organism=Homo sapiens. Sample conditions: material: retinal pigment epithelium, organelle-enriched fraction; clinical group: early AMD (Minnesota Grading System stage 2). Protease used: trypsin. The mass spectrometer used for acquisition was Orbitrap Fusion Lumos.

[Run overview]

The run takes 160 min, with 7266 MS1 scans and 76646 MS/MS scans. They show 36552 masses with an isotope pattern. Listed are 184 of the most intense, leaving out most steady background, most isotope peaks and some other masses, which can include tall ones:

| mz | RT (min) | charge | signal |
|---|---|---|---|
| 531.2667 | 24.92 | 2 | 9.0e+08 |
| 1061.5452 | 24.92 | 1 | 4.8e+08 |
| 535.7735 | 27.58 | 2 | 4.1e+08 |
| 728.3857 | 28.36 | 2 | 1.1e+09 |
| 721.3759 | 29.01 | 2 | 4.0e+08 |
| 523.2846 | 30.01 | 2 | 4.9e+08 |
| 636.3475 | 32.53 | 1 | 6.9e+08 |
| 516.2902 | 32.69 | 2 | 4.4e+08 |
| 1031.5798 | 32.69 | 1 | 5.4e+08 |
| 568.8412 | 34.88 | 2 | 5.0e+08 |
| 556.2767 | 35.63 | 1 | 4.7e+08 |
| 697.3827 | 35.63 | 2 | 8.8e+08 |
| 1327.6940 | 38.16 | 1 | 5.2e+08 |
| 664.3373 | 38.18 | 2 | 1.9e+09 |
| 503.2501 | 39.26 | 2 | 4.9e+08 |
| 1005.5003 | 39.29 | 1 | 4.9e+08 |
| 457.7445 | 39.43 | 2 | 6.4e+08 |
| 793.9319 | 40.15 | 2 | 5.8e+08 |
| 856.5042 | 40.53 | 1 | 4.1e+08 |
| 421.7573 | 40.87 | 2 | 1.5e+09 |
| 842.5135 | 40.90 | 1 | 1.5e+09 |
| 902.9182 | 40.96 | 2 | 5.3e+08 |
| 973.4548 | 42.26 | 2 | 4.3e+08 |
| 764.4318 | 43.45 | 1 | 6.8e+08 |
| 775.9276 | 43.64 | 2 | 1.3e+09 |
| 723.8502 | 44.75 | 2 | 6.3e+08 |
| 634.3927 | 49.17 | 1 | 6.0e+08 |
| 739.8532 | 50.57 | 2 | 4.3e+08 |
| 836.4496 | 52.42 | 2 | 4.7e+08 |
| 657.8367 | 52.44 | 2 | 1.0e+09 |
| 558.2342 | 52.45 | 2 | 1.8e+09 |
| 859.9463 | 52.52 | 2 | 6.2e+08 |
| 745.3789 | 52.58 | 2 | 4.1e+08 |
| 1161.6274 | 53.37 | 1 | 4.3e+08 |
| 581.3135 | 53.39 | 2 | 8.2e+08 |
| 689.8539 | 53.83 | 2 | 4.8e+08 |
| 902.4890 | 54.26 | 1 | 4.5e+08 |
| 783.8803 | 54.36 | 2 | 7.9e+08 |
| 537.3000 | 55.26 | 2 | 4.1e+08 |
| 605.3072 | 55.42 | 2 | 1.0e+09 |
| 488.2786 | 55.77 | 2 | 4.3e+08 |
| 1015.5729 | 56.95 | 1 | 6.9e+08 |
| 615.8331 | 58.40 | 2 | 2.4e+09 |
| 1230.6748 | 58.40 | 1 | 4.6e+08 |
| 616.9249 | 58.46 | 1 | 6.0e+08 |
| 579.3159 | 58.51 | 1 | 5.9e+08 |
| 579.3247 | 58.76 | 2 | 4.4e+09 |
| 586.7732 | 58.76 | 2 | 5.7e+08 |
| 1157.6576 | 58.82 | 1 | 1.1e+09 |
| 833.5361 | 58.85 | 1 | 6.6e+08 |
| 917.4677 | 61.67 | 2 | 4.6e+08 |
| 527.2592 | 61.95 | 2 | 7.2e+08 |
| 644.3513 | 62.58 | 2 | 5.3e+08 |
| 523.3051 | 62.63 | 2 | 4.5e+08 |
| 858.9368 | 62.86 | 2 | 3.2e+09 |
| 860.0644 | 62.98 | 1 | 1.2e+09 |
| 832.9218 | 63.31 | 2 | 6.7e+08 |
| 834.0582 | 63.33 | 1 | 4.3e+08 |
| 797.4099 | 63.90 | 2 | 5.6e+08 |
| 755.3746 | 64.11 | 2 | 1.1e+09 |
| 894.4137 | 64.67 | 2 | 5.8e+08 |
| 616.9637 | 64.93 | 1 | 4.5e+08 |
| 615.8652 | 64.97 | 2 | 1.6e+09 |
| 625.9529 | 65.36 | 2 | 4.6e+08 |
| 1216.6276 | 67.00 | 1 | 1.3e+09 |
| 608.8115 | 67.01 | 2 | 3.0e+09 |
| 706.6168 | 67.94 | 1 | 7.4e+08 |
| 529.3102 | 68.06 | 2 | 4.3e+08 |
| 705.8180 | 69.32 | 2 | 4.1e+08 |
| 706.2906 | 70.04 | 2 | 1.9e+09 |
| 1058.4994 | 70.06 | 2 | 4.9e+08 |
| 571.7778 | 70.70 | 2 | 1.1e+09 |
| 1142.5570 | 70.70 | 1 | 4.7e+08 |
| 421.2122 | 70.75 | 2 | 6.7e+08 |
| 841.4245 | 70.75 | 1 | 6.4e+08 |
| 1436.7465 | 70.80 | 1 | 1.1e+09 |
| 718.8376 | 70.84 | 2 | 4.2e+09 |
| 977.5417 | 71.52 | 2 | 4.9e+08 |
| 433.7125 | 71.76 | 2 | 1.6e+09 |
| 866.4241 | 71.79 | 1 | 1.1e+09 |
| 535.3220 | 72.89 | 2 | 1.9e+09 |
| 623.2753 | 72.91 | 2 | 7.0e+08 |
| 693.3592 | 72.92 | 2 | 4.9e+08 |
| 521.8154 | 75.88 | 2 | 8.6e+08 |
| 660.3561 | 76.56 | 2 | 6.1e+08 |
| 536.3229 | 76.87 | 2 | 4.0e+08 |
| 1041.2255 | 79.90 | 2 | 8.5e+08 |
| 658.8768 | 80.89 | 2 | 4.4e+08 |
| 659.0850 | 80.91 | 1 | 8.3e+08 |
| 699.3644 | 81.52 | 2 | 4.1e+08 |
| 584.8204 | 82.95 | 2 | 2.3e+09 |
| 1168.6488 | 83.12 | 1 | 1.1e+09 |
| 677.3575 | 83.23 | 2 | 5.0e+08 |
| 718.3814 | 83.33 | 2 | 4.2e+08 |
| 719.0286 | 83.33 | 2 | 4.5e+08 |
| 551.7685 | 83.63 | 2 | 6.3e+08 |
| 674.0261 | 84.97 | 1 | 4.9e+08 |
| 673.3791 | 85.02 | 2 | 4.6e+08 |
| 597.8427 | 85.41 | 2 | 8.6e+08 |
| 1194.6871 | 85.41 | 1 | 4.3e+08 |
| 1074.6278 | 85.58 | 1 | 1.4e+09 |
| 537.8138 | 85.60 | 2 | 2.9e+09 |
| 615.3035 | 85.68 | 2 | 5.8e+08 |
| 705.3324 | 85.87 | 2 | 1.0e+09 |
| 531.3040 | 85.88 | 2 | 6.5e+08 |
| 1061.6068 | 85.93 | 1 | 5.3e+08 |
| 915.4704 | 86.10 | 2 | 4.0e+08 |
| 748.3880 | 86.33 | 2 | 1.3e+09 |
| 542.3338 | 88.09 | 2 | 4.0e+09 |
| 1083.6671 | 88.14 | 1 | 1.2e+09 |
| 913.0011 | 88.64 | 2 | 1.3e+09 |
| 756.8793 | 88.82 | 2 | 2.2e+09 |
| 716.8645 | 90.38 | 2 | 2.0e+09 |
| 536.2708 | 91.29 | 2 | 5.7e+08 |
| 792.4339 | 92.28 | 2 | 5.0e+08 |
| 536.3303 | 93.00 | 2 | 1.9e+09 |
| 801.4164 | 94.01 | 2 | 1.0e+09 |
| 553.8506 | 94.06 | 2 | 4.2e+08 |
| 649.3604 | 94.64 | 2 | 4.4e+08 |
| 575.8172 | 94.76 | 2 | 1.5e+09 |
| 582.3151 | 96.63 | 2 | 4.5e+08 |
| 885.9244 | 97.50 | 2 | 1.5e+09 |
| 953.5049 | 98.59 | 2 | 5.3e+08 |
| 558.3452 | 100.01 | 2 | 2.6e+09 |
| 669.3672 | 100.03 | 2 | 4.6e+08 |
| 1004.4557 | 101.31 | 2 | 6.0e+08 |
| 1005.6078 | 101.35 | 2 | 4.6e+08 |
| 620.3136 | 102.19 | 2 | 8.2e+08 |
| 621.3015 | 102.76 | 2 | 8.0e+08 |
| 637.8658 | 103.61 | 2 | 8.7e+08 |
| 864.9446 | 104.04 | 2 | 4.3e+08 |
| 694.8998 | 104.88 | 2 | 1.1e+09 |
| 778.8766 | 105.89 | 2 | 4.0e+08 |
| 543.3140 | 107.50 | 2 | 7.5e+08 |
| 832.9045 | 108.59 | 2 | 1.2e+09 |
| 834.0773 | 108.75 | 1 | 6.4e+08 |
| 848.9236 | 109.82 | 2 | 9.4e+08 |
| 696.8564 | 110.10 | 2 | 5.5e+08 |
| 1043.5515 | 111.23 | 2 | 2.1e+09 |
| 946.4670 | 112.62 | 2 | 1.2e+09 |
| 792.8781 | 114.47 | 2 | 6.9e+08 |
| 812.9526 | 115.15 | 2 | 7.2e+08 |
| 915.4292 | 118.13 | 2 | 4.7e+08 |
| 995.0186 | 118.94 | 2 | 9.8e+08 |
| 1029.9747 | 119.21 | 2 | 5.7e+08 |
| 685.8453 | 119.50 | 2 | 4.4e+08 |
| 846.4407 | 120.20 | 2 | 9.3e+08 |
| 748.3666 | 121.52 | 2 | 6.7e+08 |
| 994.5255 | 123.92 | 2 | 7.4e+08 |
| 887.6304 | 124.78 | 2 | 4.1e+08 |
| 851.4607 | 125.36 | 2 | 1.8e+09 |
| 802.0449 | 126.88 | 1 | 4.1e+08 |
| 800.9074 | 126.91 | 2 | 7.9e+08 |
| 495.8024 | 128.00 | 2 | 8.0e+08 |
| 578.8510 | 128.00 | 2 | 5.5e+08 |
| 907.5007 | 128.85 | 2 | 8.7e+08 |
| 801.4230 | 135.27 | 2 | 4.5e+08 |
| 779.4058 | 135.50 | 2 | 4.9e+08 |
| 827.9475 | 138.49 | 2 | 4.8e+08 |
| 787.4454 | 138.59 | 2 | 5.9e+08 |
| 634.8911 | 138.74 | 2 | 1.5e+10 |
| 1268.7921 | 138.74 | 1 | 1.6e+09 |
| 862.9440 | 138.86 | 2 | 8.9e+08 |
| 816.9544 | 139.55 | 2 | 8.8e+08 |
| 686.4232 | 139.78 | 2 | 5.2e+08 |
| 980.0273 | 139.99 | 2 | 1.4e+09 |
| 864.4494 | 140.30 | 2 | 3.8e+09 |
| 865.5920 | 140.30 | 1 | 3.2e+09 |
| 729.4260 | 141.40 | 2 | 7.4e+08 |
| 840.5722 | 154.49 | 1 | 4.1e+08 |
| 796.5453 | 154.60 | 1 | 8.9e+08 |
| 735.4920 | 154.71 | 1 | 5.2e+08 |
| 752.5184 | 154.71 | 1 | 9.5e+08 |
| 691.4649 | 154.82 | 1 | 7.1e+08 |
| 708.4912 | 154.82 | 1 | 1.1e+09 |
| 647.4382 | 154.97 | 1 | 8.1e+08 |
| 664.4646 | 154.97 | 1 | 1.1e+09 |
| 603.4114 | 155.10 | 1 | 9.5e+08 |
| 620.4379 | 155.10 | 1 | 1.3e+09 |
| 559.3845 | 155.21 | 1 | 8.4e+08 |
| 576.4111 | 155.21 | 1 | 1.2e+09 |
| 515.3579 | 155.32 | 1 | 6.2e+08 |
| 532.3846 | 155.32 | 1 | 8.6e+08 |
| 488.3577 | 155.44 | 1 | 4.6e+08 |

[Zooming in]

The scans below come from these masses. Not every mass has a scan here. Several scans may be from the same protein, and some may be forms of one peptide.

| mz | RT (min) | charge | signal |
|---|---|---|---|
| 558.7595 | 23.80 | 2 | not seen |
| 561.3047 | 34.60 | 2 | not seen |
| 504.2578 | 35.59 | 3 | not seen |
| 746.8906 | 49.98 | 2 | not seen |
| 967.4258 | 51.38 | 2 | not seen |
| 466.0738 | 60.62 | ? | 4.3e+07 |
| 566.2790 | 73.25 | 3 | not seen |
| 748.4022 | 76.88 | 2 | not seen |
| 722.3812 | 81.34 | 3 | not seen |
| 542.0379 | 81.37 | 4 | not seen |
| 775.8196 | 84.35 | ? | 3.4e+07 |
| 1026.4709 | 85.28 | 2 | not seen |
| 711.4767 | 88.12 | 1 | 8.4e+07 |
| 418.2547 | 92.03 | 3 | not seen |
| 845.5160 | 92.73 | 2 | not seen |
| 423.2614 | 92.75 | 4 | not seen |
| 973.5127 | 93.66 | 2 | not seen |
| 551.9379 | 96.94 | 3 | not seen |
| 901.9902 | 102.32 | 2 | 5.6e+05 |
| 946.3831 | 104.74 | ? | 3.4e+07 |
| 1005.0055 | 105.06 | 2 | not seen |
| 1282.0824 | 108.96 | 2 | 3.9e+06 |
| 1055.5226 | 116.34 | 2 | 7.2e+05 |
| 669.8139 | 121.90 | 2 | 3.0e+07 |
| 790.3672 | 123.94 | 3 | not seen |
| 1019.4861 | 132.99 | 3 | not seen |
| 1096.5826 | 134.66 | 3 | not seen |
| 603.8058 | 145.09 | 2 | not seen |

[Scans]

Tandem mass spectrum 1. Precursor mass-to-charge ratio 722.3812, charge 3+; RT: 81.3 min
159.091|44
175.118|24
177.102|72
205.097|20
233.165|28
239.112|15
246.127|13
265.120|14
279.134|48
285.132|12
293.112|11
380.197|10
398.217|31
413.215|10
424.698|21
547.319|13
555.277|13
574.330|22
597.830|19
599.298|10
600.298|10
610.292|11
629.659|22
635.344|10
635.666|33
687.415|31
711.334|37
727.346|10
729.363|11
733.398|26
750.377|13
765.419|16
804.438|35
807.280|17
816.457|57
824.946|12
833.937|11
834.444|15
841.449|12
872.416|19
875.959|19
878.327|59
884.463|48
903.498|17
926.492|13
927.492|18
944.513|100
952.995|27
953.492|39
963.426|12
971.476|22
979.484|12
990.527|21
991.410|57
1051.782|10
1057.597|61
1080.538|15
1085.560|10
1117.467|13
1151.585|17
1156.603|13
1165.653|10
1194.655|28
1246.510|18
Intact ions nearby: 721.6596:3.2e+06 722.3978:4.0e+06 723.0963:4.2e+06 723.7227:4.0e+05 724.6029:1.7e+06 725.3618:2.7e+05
Matches:
1. LFHTETLEHLQEINIATR, probability 0.99
Source protein: Rho guanine nucleotide exchange factor 10-like protein (ARHGEF10L, Q9HCE6)
Annotated peaks:
- 175.118: y1
- 574.330: y5
- 687.415: y6
- 816.457: y7
- 944.513: y8
- 1057.597: y9
- 1194.655: y10
- 597.830: y10++
- 833.937: y14++
- 884.463: y15++
- 952.995: y16++
- 635.666: y16+++
- 398.217: b3
- 729.363: b6
- 971.476: b8
- 927.492: y8-NH3
- 875.959: y15-NH3++
- 610.292: b5-H2O
- 233.165: a2
- 239.112: int(HT)
- 285.132: int(FH)
- 834.444: y14++ isotope
- 953.492: y16++ isotope

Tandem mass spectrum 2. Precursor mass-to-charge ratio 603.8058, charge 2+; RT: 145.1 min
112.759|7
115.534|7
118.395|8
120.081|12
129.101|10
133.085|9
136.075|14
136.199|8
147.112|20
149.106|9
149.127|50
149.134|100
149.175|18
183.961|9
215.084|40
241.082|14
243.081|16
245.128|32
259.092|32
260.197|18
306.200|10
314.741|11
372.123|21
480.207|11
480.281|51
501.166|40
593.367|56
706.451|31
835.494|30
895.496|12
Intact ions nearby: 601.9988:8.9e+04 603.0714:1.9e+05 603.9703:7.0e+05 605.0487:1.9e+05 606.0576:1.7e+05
Matches:
1. C(pyrocam)VEEILGYLK, probability 0.75
Source protein: Huntingtin (HTT, P42858), if the peptide is right
Annotated peaks:
- 147.112: y1
- 260.197: y2
- 480.281: y4
- 593.367: y5
- 706.451: y6
- 835.494: y7
- 243.081: b2
- 372.123: b3
- 501.166: b4
- 129.101: y1-H2O
- 215.084: a2
- 241.082: int(EE-H2O)
- 259.092: int(EE)
- 136.075: imm Y

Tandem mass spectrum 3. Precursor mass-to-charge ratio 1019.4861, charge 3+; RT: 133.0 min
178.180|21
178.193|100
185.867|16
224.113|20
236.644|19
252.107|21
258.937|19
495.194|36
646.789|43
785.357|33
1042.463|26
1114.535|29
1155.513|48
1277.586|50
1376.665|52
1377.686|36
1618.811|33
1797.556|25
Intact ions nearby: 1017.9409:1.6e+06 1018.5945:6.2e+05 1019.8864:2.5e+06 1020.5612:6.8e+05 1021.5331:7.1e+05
Matches:
1. NNHETQFGINHFAGIVYYETQGFLEK, probability 0.60
Source protein: Unconventional myosin-VIIa (MYO7A, Q13402), if the peptide is right
Annotated peaks:
- 1114.535: y9
- 1376.665: y11
- 495.194: b4
- 1155.513: b10
- 646.789: b11++
- 224.113: int(NH-CO)
- 252.107: int(NH)

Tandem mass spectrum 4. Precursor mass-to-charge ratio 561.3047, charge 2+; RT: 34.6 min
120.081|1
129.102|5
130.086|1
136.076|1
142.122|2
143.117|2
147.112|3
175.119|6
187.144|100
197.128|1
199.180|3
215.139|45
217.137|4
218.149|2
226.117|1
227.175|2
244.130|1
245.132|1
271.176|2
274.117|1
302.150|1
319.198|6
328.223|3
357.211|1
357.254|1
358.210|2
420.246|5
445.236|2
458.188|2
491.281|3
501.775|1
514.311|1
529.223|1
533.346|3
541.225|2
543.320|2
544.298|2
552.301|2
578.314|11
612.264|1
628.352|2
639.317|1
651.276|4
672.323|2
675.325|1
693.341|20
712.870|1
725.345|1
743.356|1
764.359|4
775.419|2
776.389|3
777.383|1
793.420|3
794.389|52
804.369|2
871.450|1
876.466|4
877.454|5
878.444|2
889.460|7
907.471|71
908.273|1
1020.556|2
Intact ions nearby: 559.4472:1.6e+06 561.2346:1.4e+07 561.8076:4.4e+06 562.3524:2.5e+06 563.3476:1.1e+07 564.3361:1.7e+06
Matches:
1. TLLTDSATTAK, probability 0.99
Source protein: Unconventional myosin-VIIa (MYO7A, Q13402)
Annotated peaks:
- 147.112: y1
- 218.149: y2
- 319.198: y3
- 420.246: y4
- 491.281: y5
- 578.314: y6
- 693.341: y7
- 794.389: y8
- 907.471: y9
- 1020.556: y10
- 215.139: b2
- 328.223: b3
- 544.298: b5
- 129.102: y1-H2O
- 130.086: y1-NH3
- 675.325: y7-H2O
- 889.460: y9-H2O
- 445.236: y9-H2O++
- 501.775: y10-H2O++
- 197.128: b2-H2O
- 187.144: a2
- 552.301: prec-H2O++
- 199.180: int(LL-CO)
- 227.175: int(LL)

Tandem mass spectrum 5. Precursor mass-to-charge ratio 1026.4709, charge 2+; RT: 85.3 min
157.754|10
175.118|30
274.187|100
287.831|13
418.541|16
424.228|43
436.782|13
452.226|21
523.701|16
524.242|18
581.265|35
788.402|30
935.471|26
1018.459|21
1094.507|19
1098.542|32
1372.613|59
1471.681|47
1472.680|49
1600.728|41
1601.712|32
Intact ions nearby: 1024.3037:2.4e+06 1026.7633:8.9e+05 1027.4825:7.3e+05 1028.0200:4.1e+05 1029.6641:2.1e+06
Matches:
1. GVTGHEVC(cam)NYFWNVDVR, probability 0.99
Source protein: Ceramide transfer protein (CERT1, Q9Y5P4)
Annotated peaks:
- 175.118: y1
- 274.187: y2
- 788.402: y6
- 935.471: y7
- 1098.542: y8
- 1372.613: y10
- 1471.681: y11
- 1600.728: y12
- 452.226: b5
- 581.265: b6
- 424.228: a5
- 1472.680: y11 isotope

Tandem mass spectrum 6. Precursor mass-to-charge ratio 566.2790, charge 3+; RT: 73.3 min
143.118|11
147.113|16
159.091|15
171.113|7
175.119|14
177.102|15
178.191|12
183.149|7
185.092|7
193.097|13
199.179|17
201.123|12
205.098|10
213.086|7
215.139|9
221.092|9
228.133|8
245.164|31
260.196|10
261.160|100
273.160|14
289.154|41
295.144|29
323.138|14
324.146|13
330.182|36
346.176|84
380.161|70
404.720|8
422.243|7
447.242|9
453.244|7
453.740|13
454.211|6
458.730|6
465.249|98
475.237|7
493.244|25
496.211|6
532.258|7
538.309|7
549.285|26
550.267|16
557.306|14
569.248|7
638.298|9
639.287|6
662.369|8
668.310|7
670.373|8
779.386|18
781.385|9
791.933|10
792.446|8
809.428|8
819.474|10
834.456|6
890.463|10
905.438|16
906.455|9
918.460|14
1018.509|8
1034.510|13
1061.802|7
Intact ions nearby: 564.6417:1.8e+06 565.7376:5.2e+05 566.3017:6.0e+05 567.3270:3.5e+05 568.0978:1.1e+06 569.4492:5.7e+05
Matches:
1. HWASSPLHIMDFQK, probability 0.90
Source protein: Guanine nucleotide exchange protein SMCR8 (SMCR8, Q8TEV9)
Annotated peaks:
- 147.113: y1
- 422.243: y3
- 668.310: y5
- 781.385: y6
- 918.460: y7
- 324.146: b2
- 569.248: b5
- 779.386: b7
- 458.730: b8++
- 638.298: b11++
- 159.091: imm W

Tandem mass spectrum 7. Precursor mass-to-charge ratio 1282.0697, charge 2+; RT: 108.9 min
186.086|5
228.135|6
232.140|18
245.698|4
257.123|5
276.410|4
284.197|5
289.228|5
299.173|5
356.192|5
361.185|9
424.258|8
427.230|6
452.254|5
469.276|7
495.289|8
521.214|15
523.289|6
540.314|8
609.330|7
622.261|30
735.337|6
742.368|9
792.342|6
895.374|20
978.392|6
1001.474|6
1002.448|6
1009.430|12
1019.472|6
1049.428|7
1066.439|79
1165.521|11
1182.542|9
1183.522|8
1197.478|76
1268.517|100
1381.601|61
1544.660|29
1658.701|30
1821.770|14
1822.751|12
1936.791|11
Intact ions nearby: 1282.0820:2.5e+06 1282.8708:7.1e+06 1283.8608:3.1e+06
Matches:
1. LGLGQASDYNYLAMGNC(cam)ITC(cam)EGR, probability 0.99
Source protein: Unconventional myosin-VIIa (MYO7A, Q13402)
Annotated peaks:
- 232.140: y2
- 361.185: y3
- 521.214: y4
- 622.261: y5
- 895.374: y7
- 1066.439: y9
- 1197.478: y10
- 1268.517: y11
- 1381.601: y12
- 1544.660: y13
- 1658.701: y14
- 1821.770: y15
- 1936.791: y16
- 284.197: b3
- 469.276: b5
- 540.314: b6
- 742.368: b8
- 1019.472: b10
- 1182.542: b11
- 452.254: b5-NH3
- 523.289: b6-NH3
- 609.330: b7-H2O
- 1001.474: b10-H2O
- 1002.448: b10-NH3
- 1165.521: b11-NH3
- 186.086: int(GQ)
- 228.135: int(GLG)
- 257.123: int(GQA)
- 299.173: int(LGQ)
- 356.192: int(GLGQ)

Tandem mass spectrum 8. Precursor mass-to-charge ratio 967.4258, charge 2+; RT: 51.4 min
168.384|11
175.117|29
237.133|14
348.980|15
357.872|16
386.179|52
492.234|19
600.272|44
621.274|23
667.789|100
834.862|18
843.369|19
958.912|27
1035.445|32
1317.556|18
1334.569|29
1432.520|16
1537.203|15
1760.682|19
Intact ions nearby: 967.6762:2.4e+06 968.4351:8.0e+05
Matches:
1. TFHVDSPDEREEWMR, probability 0.90
Source protein: RAC-beta serine/threonine-protein kinase (AKT2, P31751)
Annotated peaks:
- 175.117: y1
- 492.234: y3
- 621.274: y4
- 1334.569: y10
- 667.789: y10++
- 843.369: y13++
- 386.179: b3
- 600.272: b5
- 958.912: prec-NH3++
- 237.133: int(HV)

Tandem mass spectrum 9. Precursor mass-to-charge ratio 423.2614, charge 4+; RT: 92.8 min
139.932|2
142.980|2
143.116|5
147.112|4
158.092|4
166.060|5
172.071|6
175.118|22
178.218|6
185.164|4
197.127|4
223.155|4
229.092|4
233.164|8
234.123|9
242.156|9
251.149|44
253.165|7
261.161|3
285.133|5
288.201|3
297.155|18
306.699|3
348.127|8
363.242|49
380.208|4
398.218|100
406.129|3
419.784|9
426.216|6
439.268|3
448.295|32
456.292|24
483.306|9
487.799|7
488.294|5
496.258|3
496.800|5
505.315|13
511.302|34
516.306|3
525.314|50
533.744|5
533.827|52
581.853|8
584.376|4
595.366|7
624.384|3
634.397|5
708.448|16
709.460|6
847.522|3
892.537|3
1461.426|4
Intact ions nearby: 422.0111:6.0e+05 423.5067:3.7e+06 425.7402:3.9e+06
Matches:
1. LHFIIGNGILRPALR, probability 0.99
Source protein: Unconventional myosin-VIIa (MYO7A, Q13402)
Annotated peaks:
- 175.118: y1
- 288.201: y2
- 456.292: y4
- 306.699: y5++
- 363.242: y6++
- 419.784: y7++
- 448.295: y8++
- 505.315: y9++
- 533.827: y10++
- 251.149: b2
- 398.218: b3
- 511.302: b4
- 624.384: b5
- 158.092: y1-NH3
- 439.268: y4-NH3
- 595.366: y5-NH3
- 708.448: y6-NH3
- 496.800: y9-NH3++
- 525.314: y10-NH3++
- 581.853: y11-NH3++
- 380.208: b3-H2O
- 223.155: a2
- 483.306: a4
- 172.071: int(GN)
- 229.092: int(GNG)
- 233.164: int(FI-CO)
- 261.161: int(FI)
- 285.133: int(HF)

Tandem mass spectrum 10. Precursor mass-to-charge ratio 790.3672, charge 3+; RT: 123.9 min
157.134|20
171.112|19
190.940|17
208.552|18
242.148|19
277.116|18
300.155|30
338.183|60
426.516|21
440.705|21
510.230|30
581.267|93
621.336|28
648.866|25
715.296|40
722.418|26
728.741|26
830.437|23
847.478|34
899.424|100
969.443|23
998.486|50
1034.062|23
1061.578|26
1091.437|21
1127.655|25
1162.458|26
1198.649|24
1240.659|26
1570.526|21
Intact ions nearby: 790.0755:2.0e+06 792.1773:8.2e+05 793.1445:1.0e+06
Matches:
1. IGEMPPHIFAIADNC(cam)YFNMK at M+1, probability 0.90
Source protein: Unconventional myosin-VIIa (MYO7A, Q13402)
Annotated peaks:
- 1091.437: y8
- 1162.458: y9
- 969.443: y16++
- 171.112: b2
- 300.155: b3
- 510.230: b5-H2O

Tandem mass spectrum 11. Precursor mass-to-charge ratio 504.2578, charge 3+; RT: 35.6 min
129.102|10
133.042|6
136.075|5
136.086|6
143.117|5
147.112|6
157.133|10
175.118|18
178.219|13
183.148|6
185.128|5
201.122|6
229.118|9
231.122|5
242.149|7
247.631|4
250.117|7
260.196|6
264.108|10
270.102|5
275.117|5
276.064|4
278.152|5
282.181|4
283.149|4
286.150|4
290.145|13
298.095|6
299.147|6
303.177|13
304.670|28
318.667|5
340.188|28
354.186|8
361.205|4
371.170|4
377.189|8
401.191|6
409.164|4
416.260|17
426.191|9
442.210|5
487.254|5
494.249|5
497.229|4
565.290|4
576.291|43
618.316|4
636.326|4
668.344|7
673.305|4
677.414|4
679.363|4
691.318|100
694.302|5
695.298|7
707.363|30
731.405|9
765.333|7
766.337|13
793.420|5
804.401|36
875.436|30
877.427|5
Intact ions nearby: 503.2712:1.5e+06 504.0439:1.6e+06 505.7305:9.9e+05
Matches:
1. KHC(cam)PLAIDC(cam)LQR, probability 0.99
Source protein: Unconventional myosin-VIIa (MYO7A, Q13402)
Annotated peaks:
- 175.118: y1
- 303.177: y2
- 416.260: y3
- 576.291: y4
- 691.318: y5
- 804.401: y6
- 875.436: y7
- 426.191: b3
- 636.326: b5
- 318.667: b5++
- 707.363: b6
- 354.186: b6++
- 286.150: y2-NH3
- 673.305: y5-H2O
- 409.164: b3-NH3
- 618.316: b5-H2O
- 157.133: int(LA-CO)
- 185.128: int(LA)
- 201.122: int(ID-CO)
- 229.118: int(ID)
- 242.149: int(LQ)
- 270.102: int(HC(cam)-CO)
- 276.064: int(DC(cam))
- 282.181: int(PLA)
- 298.095: int(HC(cam))
- 442.210: int(C(cam)PLA)
- 133.042: imm C(cam)

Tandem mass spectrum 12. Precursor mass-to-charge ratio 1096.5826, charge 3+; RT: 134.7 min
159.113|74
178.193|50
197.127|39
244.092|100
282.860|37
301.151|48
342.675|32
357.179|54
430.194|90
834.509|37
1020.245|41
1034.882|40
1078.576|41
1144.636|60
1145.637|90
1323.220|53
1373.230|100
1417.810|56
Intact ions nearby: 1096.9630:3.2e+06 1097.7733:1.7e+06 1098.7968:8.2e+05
Matches:
1. SVNELTDQIFEGPLKAEPLKDEAYVQILK, probability 0.60
Source protein: Unconventional myosin-VIIa (MYO7A, Q13402), if the peptide is right
Annotated peaks:
- 834.509: y7
- 1078.576: y9
- 1144.636: y20++
- 1373.230: y24++
- 301.151: b3
- 430.194: b4
- 159.113: a2
- 244.092: int(NE)
- 357.179: int(NEL)

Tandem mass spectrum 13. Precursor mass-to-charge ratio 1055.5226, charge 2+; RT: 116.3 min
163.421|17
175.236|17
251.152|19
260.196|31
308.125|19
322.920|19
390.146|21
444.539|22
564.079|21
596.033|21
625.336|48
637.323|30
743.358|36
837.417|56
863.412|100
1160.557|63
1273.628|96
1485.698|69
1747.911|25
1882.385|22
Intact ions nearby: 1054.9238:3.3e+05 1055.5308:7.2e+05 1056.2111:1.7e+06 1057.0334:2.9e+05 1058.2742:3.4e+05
Matches:
1. (ac)-AFPHRPDAPELPDFSMLK, probability 0.90
Source protein: Vacuolar protein sorting-associated protein 33B (VPS33B, Q9H267)
Annotated peaks:
- 260.196: y2
- 625.336: y5
- 837.417: y7
- 863.412: b7
- 1160.557: b10
- 1273.628: b11
- 637.323: b11++
- 1485.698: b13
- 743.358: b13++

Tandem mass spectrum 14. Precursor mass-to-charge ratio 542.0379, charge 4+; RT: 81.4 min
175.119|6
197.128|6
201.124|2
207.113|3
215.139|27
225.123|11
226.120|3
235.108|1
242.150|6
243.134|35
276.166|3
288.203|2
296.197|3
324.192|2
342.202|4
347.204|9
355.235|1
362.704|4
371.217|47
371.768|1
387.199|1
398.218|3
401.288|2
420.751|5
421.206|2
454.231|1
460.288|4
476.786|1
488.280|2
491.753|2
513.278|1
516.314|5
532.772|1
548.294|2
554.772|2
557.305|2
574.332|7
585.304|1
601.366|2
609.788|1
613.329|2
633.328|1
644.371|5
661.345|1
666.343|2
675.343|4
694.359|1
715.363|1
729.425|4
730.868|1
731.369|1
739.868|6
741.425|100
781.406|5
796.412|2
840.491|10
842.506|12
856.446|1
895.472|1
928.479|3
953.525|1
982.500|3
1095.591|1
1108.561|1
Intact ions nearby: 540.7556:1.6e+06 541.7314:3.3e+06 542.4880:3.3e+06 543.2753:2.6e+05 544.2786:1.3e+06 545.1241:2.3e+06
The same neutral mass as scan 1, at another charge and at about the same time. Shared peaks include scan 1's b3, y1 and y5.
Matches:
1. LFHTETLEHLQEINIATR, probability 0.90
Source protein: Rho guanine nucleotide exchange factor 10-like protein (ARHGEF10L, Q9HCE6)
Annotated peaks:
- 175.119: y1
- 276.166: y2
- 347.204: y3
- 460.288: y4
- 574.332: y5
- 513.278: y13+++
- 398.218: b3
- 554.772: b9++
- 675.343: b11++
- 739.868: b12++
- 796.412: b13++
- 557.305: y5-NH3
- 666.343: b11-H2O++
- 730.868: b12-H2O++
- 731.369: b12-H2O++ isotope
Further peaks fit a co-eluting peptide: ELVPQDLIR (2+, m/z 541.81): b2 243.134, y2 288.203, b3 342.202, y3 401.288, y4 516.314, y5 644.371, y6 741.425, y7 840.491

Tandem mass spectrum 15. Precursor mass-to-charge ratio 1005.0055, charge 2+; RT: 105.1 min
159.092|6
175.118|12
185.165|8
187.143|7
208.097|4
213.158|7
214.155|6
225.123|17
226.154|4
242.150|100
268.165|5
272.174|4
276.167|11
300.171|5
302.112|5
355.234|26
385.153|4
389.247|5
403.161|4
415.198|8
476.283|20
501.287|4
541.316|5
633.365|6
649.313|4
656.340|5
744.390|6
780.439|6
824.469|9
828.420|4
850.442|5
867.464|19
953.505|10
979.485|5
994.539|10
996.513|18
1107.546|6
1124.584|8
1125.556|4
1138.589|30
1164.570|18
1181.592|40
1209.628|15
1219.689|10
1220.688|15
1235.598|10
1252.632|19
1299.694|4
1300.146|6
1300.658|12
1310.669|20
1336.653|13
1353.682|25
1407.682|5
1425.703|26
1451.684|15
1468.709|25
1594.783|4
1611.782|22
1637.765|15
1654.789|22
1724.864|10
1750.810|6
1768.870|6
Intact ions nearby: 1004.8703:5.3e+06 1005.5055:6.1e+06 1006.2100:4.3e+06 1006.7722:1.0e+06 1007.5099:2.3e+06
Matches:
1. LQIWDTAGQESFR(cit)SITR, probability 0.90
Source protein: Ras-related protein Rab-2A (RAB2A, P61019) (or a close relative)
Annotated peaks:
- 175.118: y1
- 276.167: y2
- 389.247: y3
- 476.283: y4
- 633.365: y5
- 780.439: y6
- 867.464: y7
- 996.513: y8
- 1124.584: y9
- 1181.592: y10
- 1252.632: y11
- 1353.682: y12
- 1468.709: y13
- 1654.789: y14
- 242.150: b2
- 355.234: b3
- 541.316: b4
- 656.340: b5
- 828.420: b7
- 850.442: y7-NH3
- 979.485: y8-NH3
- 1107.546: y9-NH3
- 1164.570: y10-NH3
- 1235.598: y11-NH3
- 1336.653: y12-NH3
- 1451.684: y13-NH3
- 1637.765: y14-NH3
- 225.123: b2-NH3
- 214.155: a2
- 272.174: int(IW-CO)
- 300.171: int(IW)
- 302.112: int(WD)
- 385.153: int(WDT-H2O)
- 403.161: int(WDT)
- 415.198: int(IWD)
- 159.092: imm W

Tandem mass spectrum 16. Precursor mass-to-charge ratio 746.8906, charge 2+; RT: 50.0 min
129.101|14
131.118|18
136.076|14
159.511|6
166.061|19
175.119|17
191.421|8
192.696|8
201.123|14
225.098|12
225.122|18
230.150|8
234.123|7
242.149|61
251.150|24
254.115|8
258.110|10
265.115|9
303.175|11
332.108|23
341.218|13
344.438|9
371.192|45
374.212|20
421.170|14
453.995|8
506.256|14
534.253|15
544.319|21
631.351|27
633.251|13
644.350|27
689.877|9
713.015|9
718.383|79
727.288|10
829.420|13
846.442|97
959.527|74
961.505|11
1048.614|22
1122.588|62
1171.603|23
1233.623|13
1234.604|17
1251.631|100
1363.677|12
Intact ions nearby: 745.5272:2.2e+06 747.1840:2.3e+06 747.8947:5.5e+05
Matches:
1. IQEYLQSSGLAQR, probability 0.99
Source protein: Huntingtin (HTT, P42858)
Annotated peaks:
- 175.119: y1
- 303.175: y2
- 374.212: y3
- 544.319: y5
- 631.351: y6
- 718.383: y7
- 846.442: y8
- 959.527: y9
- 1122.588: y10
- 1251.631: y11
- 242.149: b2
- 371.192: b3
- 534.253: b4
- 829.420: y8-NH3
- 1233.623: y11-H2O
- 1234.604: y11-NH3
- 225.122: b2-NH3
- 506.256: a4
- 258.110: int(QE)
- 421.170: int(QEY)
- 136.076: imm Y

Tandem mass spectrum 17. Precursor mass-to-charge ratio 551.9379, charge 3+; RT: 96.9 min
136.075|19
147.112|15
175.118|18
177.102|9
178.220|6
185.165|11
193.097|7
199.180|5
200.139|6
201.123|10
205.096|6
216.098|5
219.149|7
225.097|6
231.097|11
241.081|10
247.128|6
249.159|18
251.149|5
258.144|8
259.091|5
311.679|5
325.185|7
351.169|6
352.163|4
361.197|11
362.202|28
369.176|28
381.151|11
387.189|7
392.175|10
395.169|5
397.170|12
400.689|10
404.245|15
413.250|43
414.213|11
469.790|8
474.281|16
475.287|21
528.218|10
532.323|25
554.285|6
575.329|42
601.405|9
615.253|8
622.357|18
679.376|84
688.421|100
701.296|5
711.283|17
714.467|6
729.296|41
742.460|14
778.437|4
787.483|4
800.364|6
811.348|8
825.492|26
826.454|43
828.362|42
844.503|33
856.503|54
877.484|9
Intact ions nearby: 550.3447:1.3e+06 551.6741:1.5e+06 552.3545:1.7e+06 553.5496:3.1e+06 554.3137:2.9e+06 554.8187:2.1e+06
Matches:
1. NEHFSNVFGFLSQK, probability 0.99
Source protein: Vacuolar protein sorting-associated protein 33B (VPS33B, Q9H267)
Annotated peaks:
- 147.112: y1
- 362.202: y3
- 475.287: y4
- 622.357: y5
- 311.679: y5++
- 679.376: y6
- 826.454: y7
- 381.151: b3
- 528.218: b4
- 615.253: b5
- 729.296: b6
- 828.362: b7
- 258.144: y2-NH3
- 711.283: b6-H2O
- 811.348: b7-NH3
- 216.098: a2
- 701.296: a6
- 800.364: a7
- 352.163: int(FGF)
Further peaks fit a co-eluting peptide: EEGVLTLWR (2+, m/z 551.80): y1 175.118, b2 259.091, y2 361.197, y3 474.281, y4 575.329, y6 787.483, y7 844.503

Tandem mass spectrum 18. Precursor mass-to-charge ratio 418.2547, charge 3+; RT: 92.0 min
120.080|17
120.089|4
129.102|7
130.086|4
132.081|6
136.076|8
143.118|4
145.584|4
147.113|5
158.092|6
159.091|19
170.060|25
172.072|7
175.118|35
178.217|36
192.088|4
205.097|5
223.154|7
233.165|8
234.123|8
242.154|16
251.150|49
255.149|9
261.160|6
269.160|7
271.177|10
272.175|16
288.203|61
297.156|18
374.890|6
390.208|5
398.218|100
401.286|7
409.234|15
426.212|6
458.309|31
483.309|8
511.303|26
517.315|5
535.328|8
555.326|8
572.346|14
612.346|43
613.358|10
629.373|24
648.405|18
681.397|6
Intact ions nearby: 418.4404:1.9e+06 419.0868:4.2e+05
Compared with scan 9, this peptide measures about 437.27 Da lighter. The peaks in common include that scan's b2, b3, b4, y1 and y2.
Matches:
1. LHFIIGNGILR, probability 0.99
Source protein: Unconventional myosin-VIIa (MYO7A, Q13402)
Annotated peaks:
- 175.118: y1
- 288.203: y2
- 401.286: y3
- 458.309: y4
- 572.346: y5
- 629.373: y6
- 251.150: b2
- 398.218: b3
- 511.303: b4
- 158.092: y1-NH3
- 271.177: y2-NH3
- 555.326: y5-NH3
- 612.346: y6-NH3
- 223.154: a2
- 483.309: a4
- 172.072: int(GN)
- 233.165: int(FI-CO)
- 261.160: int(FI)
- 120.080: imm F

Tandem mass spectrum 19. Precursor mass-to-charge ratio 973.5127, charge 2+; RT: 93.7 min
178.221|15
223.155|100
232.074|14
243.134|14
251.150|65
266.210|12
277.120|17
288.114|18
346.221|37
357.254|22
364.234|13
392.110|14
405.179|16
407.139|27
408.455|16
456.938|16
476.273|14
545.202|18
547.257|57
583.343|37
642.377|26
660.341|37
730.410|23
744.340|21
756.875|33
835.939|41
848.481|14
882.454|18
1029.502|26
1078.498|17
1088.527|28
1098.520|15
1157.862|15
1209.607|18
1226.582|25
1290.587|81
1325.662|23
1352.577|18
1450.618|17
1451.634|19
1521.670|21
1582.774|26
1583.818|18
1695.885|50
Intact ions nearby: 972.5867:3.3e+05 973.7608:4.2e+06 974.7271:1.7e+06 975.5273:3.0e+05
Matches:
1. HILGSIVQSEGSYVESLK, probability 0.90
Source protein: Rho guanine nucleotide exchange factor 10-like protein (ARHGEF10L, Q9HCE6)
Annotated peaks:
- 476.273: y4
- 882.454: y8
- 1098.520: y10
- 1226.582: y11
- 1325.662: y12
- 1582.774: y15
- 1695.885: y16
- 251.150: b2
- 364.234: b3
- 346.221: b3-H2O
- 223.155: a2
Further peaks fit a co-eluting peptide: YTC(cam)AC(cam)PDTMWLGPDMK (2+, m/z 973.40): y5 547.257, y6 660.341, y9 1078.498, y11 1290.587, y12 1450.618

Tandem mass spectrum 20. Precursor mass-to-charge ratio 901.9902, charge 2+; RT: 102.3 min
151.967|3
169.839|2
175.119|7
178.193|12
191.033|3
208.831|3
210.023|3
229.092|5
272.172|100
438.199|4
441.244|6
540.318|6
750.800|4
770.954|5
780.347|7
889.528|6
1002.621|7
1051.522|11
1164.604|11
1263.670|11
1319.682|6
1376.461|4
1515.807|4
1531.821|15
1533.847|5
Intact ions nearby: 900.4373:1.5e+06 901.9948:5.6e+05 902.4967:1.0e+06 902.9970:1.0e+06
Matches:
1. VLNNVVIHLLGDEDPR, probability 0.99
Source protein: Huntingtin (HTT, P42858)
Annotated peaks:
- 175.119: y1
- 272.172: y2
- 1051.522: y9
- 1164.604: y10
- 1263.670: y11
- 441.244: b4
- 540.318: b5
- 889.528: b8
- 1002.621: b9
- 1531.821: b14
- 229.092: int(NN)

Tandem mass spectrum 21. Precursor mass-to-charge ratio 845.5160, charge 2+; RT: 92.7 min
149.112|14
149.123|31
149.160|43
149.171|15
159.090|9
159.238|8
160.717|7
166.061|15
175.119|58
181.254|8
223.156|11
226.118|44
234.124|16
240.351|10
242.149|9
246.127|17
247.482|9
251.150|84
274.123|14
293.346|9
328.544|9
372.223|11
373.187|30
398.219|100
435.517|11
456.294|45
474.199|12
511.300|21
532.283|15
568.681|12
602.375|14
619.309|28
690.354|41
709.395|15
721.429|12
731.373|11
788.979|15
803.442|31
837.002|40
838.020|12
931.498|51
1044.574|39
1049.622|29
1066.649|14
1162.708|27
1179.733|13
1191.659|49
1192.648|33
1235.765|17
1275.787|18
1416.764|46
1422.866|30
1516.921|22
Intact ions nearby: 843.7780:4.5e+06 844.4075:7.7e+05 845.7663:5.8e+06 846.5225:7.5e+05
Same neutral mass as scan 9, in a different charge state and at about the same time. Recurring here: scan 9's b2, b3, b4, y1 and y4.
Matches:
1. LHFIIGNGILRPALR, probability 0.99
Source protein: Unconventional myosin-VIIa (MYO7A, Q13402)
Annotated peaks:
- 175.119: y1
- 456.294: y4
- 1066.649: y10
- 1179.733: y11
- 788.979: y14++
- 251.150: b2
- 398.219: b3
- 511.300: b4
- 1049.622: y10-NH3
- 1162.708: y11-NH3
- 1275.787: y12-NH3
- 1422.866: y13-NH3
- 223.156: a2
- 837.002: prec-NH3++

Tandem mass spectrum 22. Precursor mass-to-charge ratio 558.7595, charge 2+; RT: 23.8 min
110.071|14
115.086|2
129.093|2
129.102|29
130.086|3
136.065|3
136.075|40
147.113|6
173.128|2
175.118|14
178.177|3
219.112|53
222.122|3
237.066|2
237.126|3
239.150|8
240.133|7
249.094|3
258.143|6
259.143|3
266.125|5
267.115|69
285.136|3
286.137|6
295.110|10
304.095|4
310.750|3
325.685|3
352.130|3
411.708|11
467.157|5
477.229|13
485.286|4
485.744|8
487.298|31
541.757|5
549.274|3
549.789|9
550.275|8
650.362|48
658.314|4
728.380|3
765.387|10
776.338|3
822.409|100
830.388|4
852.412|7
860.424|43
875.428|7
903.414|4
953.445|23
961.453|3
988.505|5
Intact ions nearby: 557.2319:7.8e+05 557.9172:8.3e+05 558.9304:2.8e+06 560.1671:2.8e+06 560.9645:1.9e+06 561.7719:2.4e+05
Matches:
1. YMGDYPSKR, probability 0.99
Source protein: Unconventional myosin-VIIa (MYO7A, Q13402)
Annotated peaks:
- 175.118: y1
- 487.298: y4
- 650.362: y5
- 325.685: y5++
- 765.387: y6
- 822.409: y7
- 411.708: y7++
- 953.445: y8
- 477.229: y8++
- 295.110: b2
- 352.130: b3
- 467.157: b4
- 267.115: a2
- 304.095: int(MGD)
- 136.075: imm Y

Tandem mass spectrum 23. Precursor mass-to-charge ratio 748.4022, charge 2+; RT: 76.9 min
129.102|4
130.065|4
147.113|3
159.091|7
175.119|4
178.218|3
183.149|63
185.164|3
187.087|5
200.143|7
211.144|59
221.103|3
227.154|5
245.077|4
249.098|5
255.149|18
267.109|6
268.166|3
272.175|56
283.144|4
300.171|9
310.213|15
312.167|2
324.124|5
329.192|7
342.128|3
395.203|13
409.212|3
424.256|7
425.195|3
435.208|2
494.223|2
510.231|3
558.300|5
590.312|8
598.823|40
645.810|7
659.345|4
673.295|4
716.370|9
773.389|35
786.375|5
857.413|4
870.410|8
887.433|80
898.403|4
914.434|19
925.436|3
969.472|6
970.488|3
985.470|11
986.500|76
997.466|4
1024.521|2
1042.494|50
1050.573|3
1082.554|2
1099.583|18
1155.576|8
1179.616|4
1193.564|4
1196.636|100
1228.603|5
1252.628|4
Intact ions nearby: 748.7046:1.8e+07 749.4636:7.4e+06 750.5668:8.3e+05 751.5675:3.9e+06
Matches:
1. WIPLVNGGTTQGPR, probability 0.99
Source protein: Mitochondrial Rho GTPase 2 (RHOT2, Q8IXI1)
Annotated peaks:
- 175.119: y1
- 329.192: y3
- 558.300: y5
- 659.345: y6
- 716.370: y7
- 773.389: y8
- 887.433: y9
- 986.500: y10
- 1099.583: y11
- 1196.636: y12
- 598.823: y12++
- 300.171: b2
- 312.167: y3-NH3
- 870.410: y9-NH3
- 969.472: y10-NH3
- 1082.554: y11-NH3
- 1179.616: y12-NH3
- 590.312: y12-NH3++
- 183.149: int(IP-CO)
- 211.144: int(IP)
- 310.213: int(PLV)
- 424.256: int(PLVN)
- 159.091: imm W
Further peaks fit a co-eluting peptide: EDPIGAGALYDYGR (2+, m/z 748.85): b2 245.077, b3 342.128, y3 395.203, y4 510.231, y5 673.295, y6 786.375, y7 857.413, y8 914.434, y9 985.470, y10 1042.494, y11 1155.576, y12 1252.628

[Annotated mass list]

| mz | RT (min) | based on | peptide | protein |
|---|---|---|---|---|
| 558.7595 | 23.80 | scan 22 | YMGDYPSKR | MYO7A |
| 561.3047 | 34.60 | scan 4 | TLLTDSATTAK | MYO7A |
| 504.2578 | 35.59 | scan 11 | KHC(cam)PLAIDC(cam)LQR | MYO7A |
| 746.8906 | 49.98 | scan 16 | IQEYLQSSGLAQR | HTT |
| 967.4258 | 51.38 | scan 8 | TFHVDSPDEREEWMR | AKT2 |
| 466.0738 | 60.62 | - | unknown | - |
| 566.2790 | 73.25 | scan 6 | HWASSPLHIMDFQK | SMCR8 |
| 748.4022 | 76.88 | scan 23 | WIPLVNGGTTQGPR | RHOT2 |
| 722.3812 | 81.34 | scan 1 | LFHTETLEHLQEINIATR | ARHGEF10L |
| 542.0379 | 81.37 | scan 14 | LFHTETLEHLQEINIATR | ARHGEF10L |
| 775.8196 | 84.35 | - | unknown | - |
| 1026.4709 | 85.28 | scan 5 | GVTGHEVC(cam)NYFWNVDVR | CERT1 |
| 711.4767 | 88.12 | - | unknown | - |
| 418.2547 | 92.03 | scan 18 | LHFIIGNGILR | MYO7A |
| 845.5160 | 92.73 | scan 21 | LHFIIGNGILRPALR | MYO7A |
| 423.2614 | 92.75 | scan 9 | LHFIIGNGILRPALR | MYO7A |
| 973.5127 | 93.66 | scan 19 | HILGSIVQSEGSYVESLK | ARHGEF10L |
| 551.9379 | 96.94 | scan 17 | NEHFSNVFGFLSQK | VPS33B |
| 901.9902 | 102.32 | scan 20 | VLNNVVIHLLGDEDPR | HTT |
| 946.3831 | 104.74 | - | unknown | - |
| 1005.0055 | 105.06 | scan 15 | LQIWDTAGQESFR(cit)SITR | RAB2A (or a close relative) |
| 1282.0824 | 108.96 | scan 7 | LGLGQASDYNYLAMGNC(cam)ITC(cam)EGR | MYO7A |
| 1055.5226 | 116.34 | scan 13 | (ac)-AFPHRPDAPELPDFSMLK | VPS33B |
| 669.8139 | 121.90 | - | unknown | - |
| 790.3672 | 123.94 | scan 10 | IGEMPPHIFAIADNC(cam)YFNMK at M+1 | MYO7A |
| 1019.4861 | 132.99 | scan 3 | NNHETQFGINHFAGIVYYETQGFLEK (uncertain) | MYO7A, if the peptide is right |
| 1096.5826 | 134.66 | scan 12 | SVNELTDQIFEGPLKAEPLKDEAYVQILK (uncertain) | MYO7A, if the peptide is right |
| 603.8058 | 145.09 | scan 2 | C(pyrocam)VEEILGYLK (uncertain) | HTT, if the peptide is right |

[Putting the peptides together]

- Scans 1, 14 and 19: 2 peptides of Rho guanine nucleotide exchange factor 10-like protein (ARHGEF10L, Q9HCE6). These scans cover residues 319-336 and 1038-1055 of its 1279 residues.
- Scans 4, 7, 9, 10, 11, 18, 21 and 22: 7 peptides of Unconventional myosin-VIIa (MYO7A, Q13402). These scans cover residues 127-146, 270-292, 1154-1168, 1271-1281, 1780-1788 and 1862-1873 of its 2215 residues. Scans 3 and 12 may belong here too.
- Scans 13 and 17: 2 peptides of Vacuolar protein sorting-associated protein 33B (VPS33B, Q9H267). These scans cover residues 2-19 and 291-304 of its 617 residues.
- Scans 16 and 20: 2 peptides of Huntingtin (HTT, P42858). These scans cover residues 907-922 and 2039-2051 of its 3142 residues. Scan 2 may belong here too.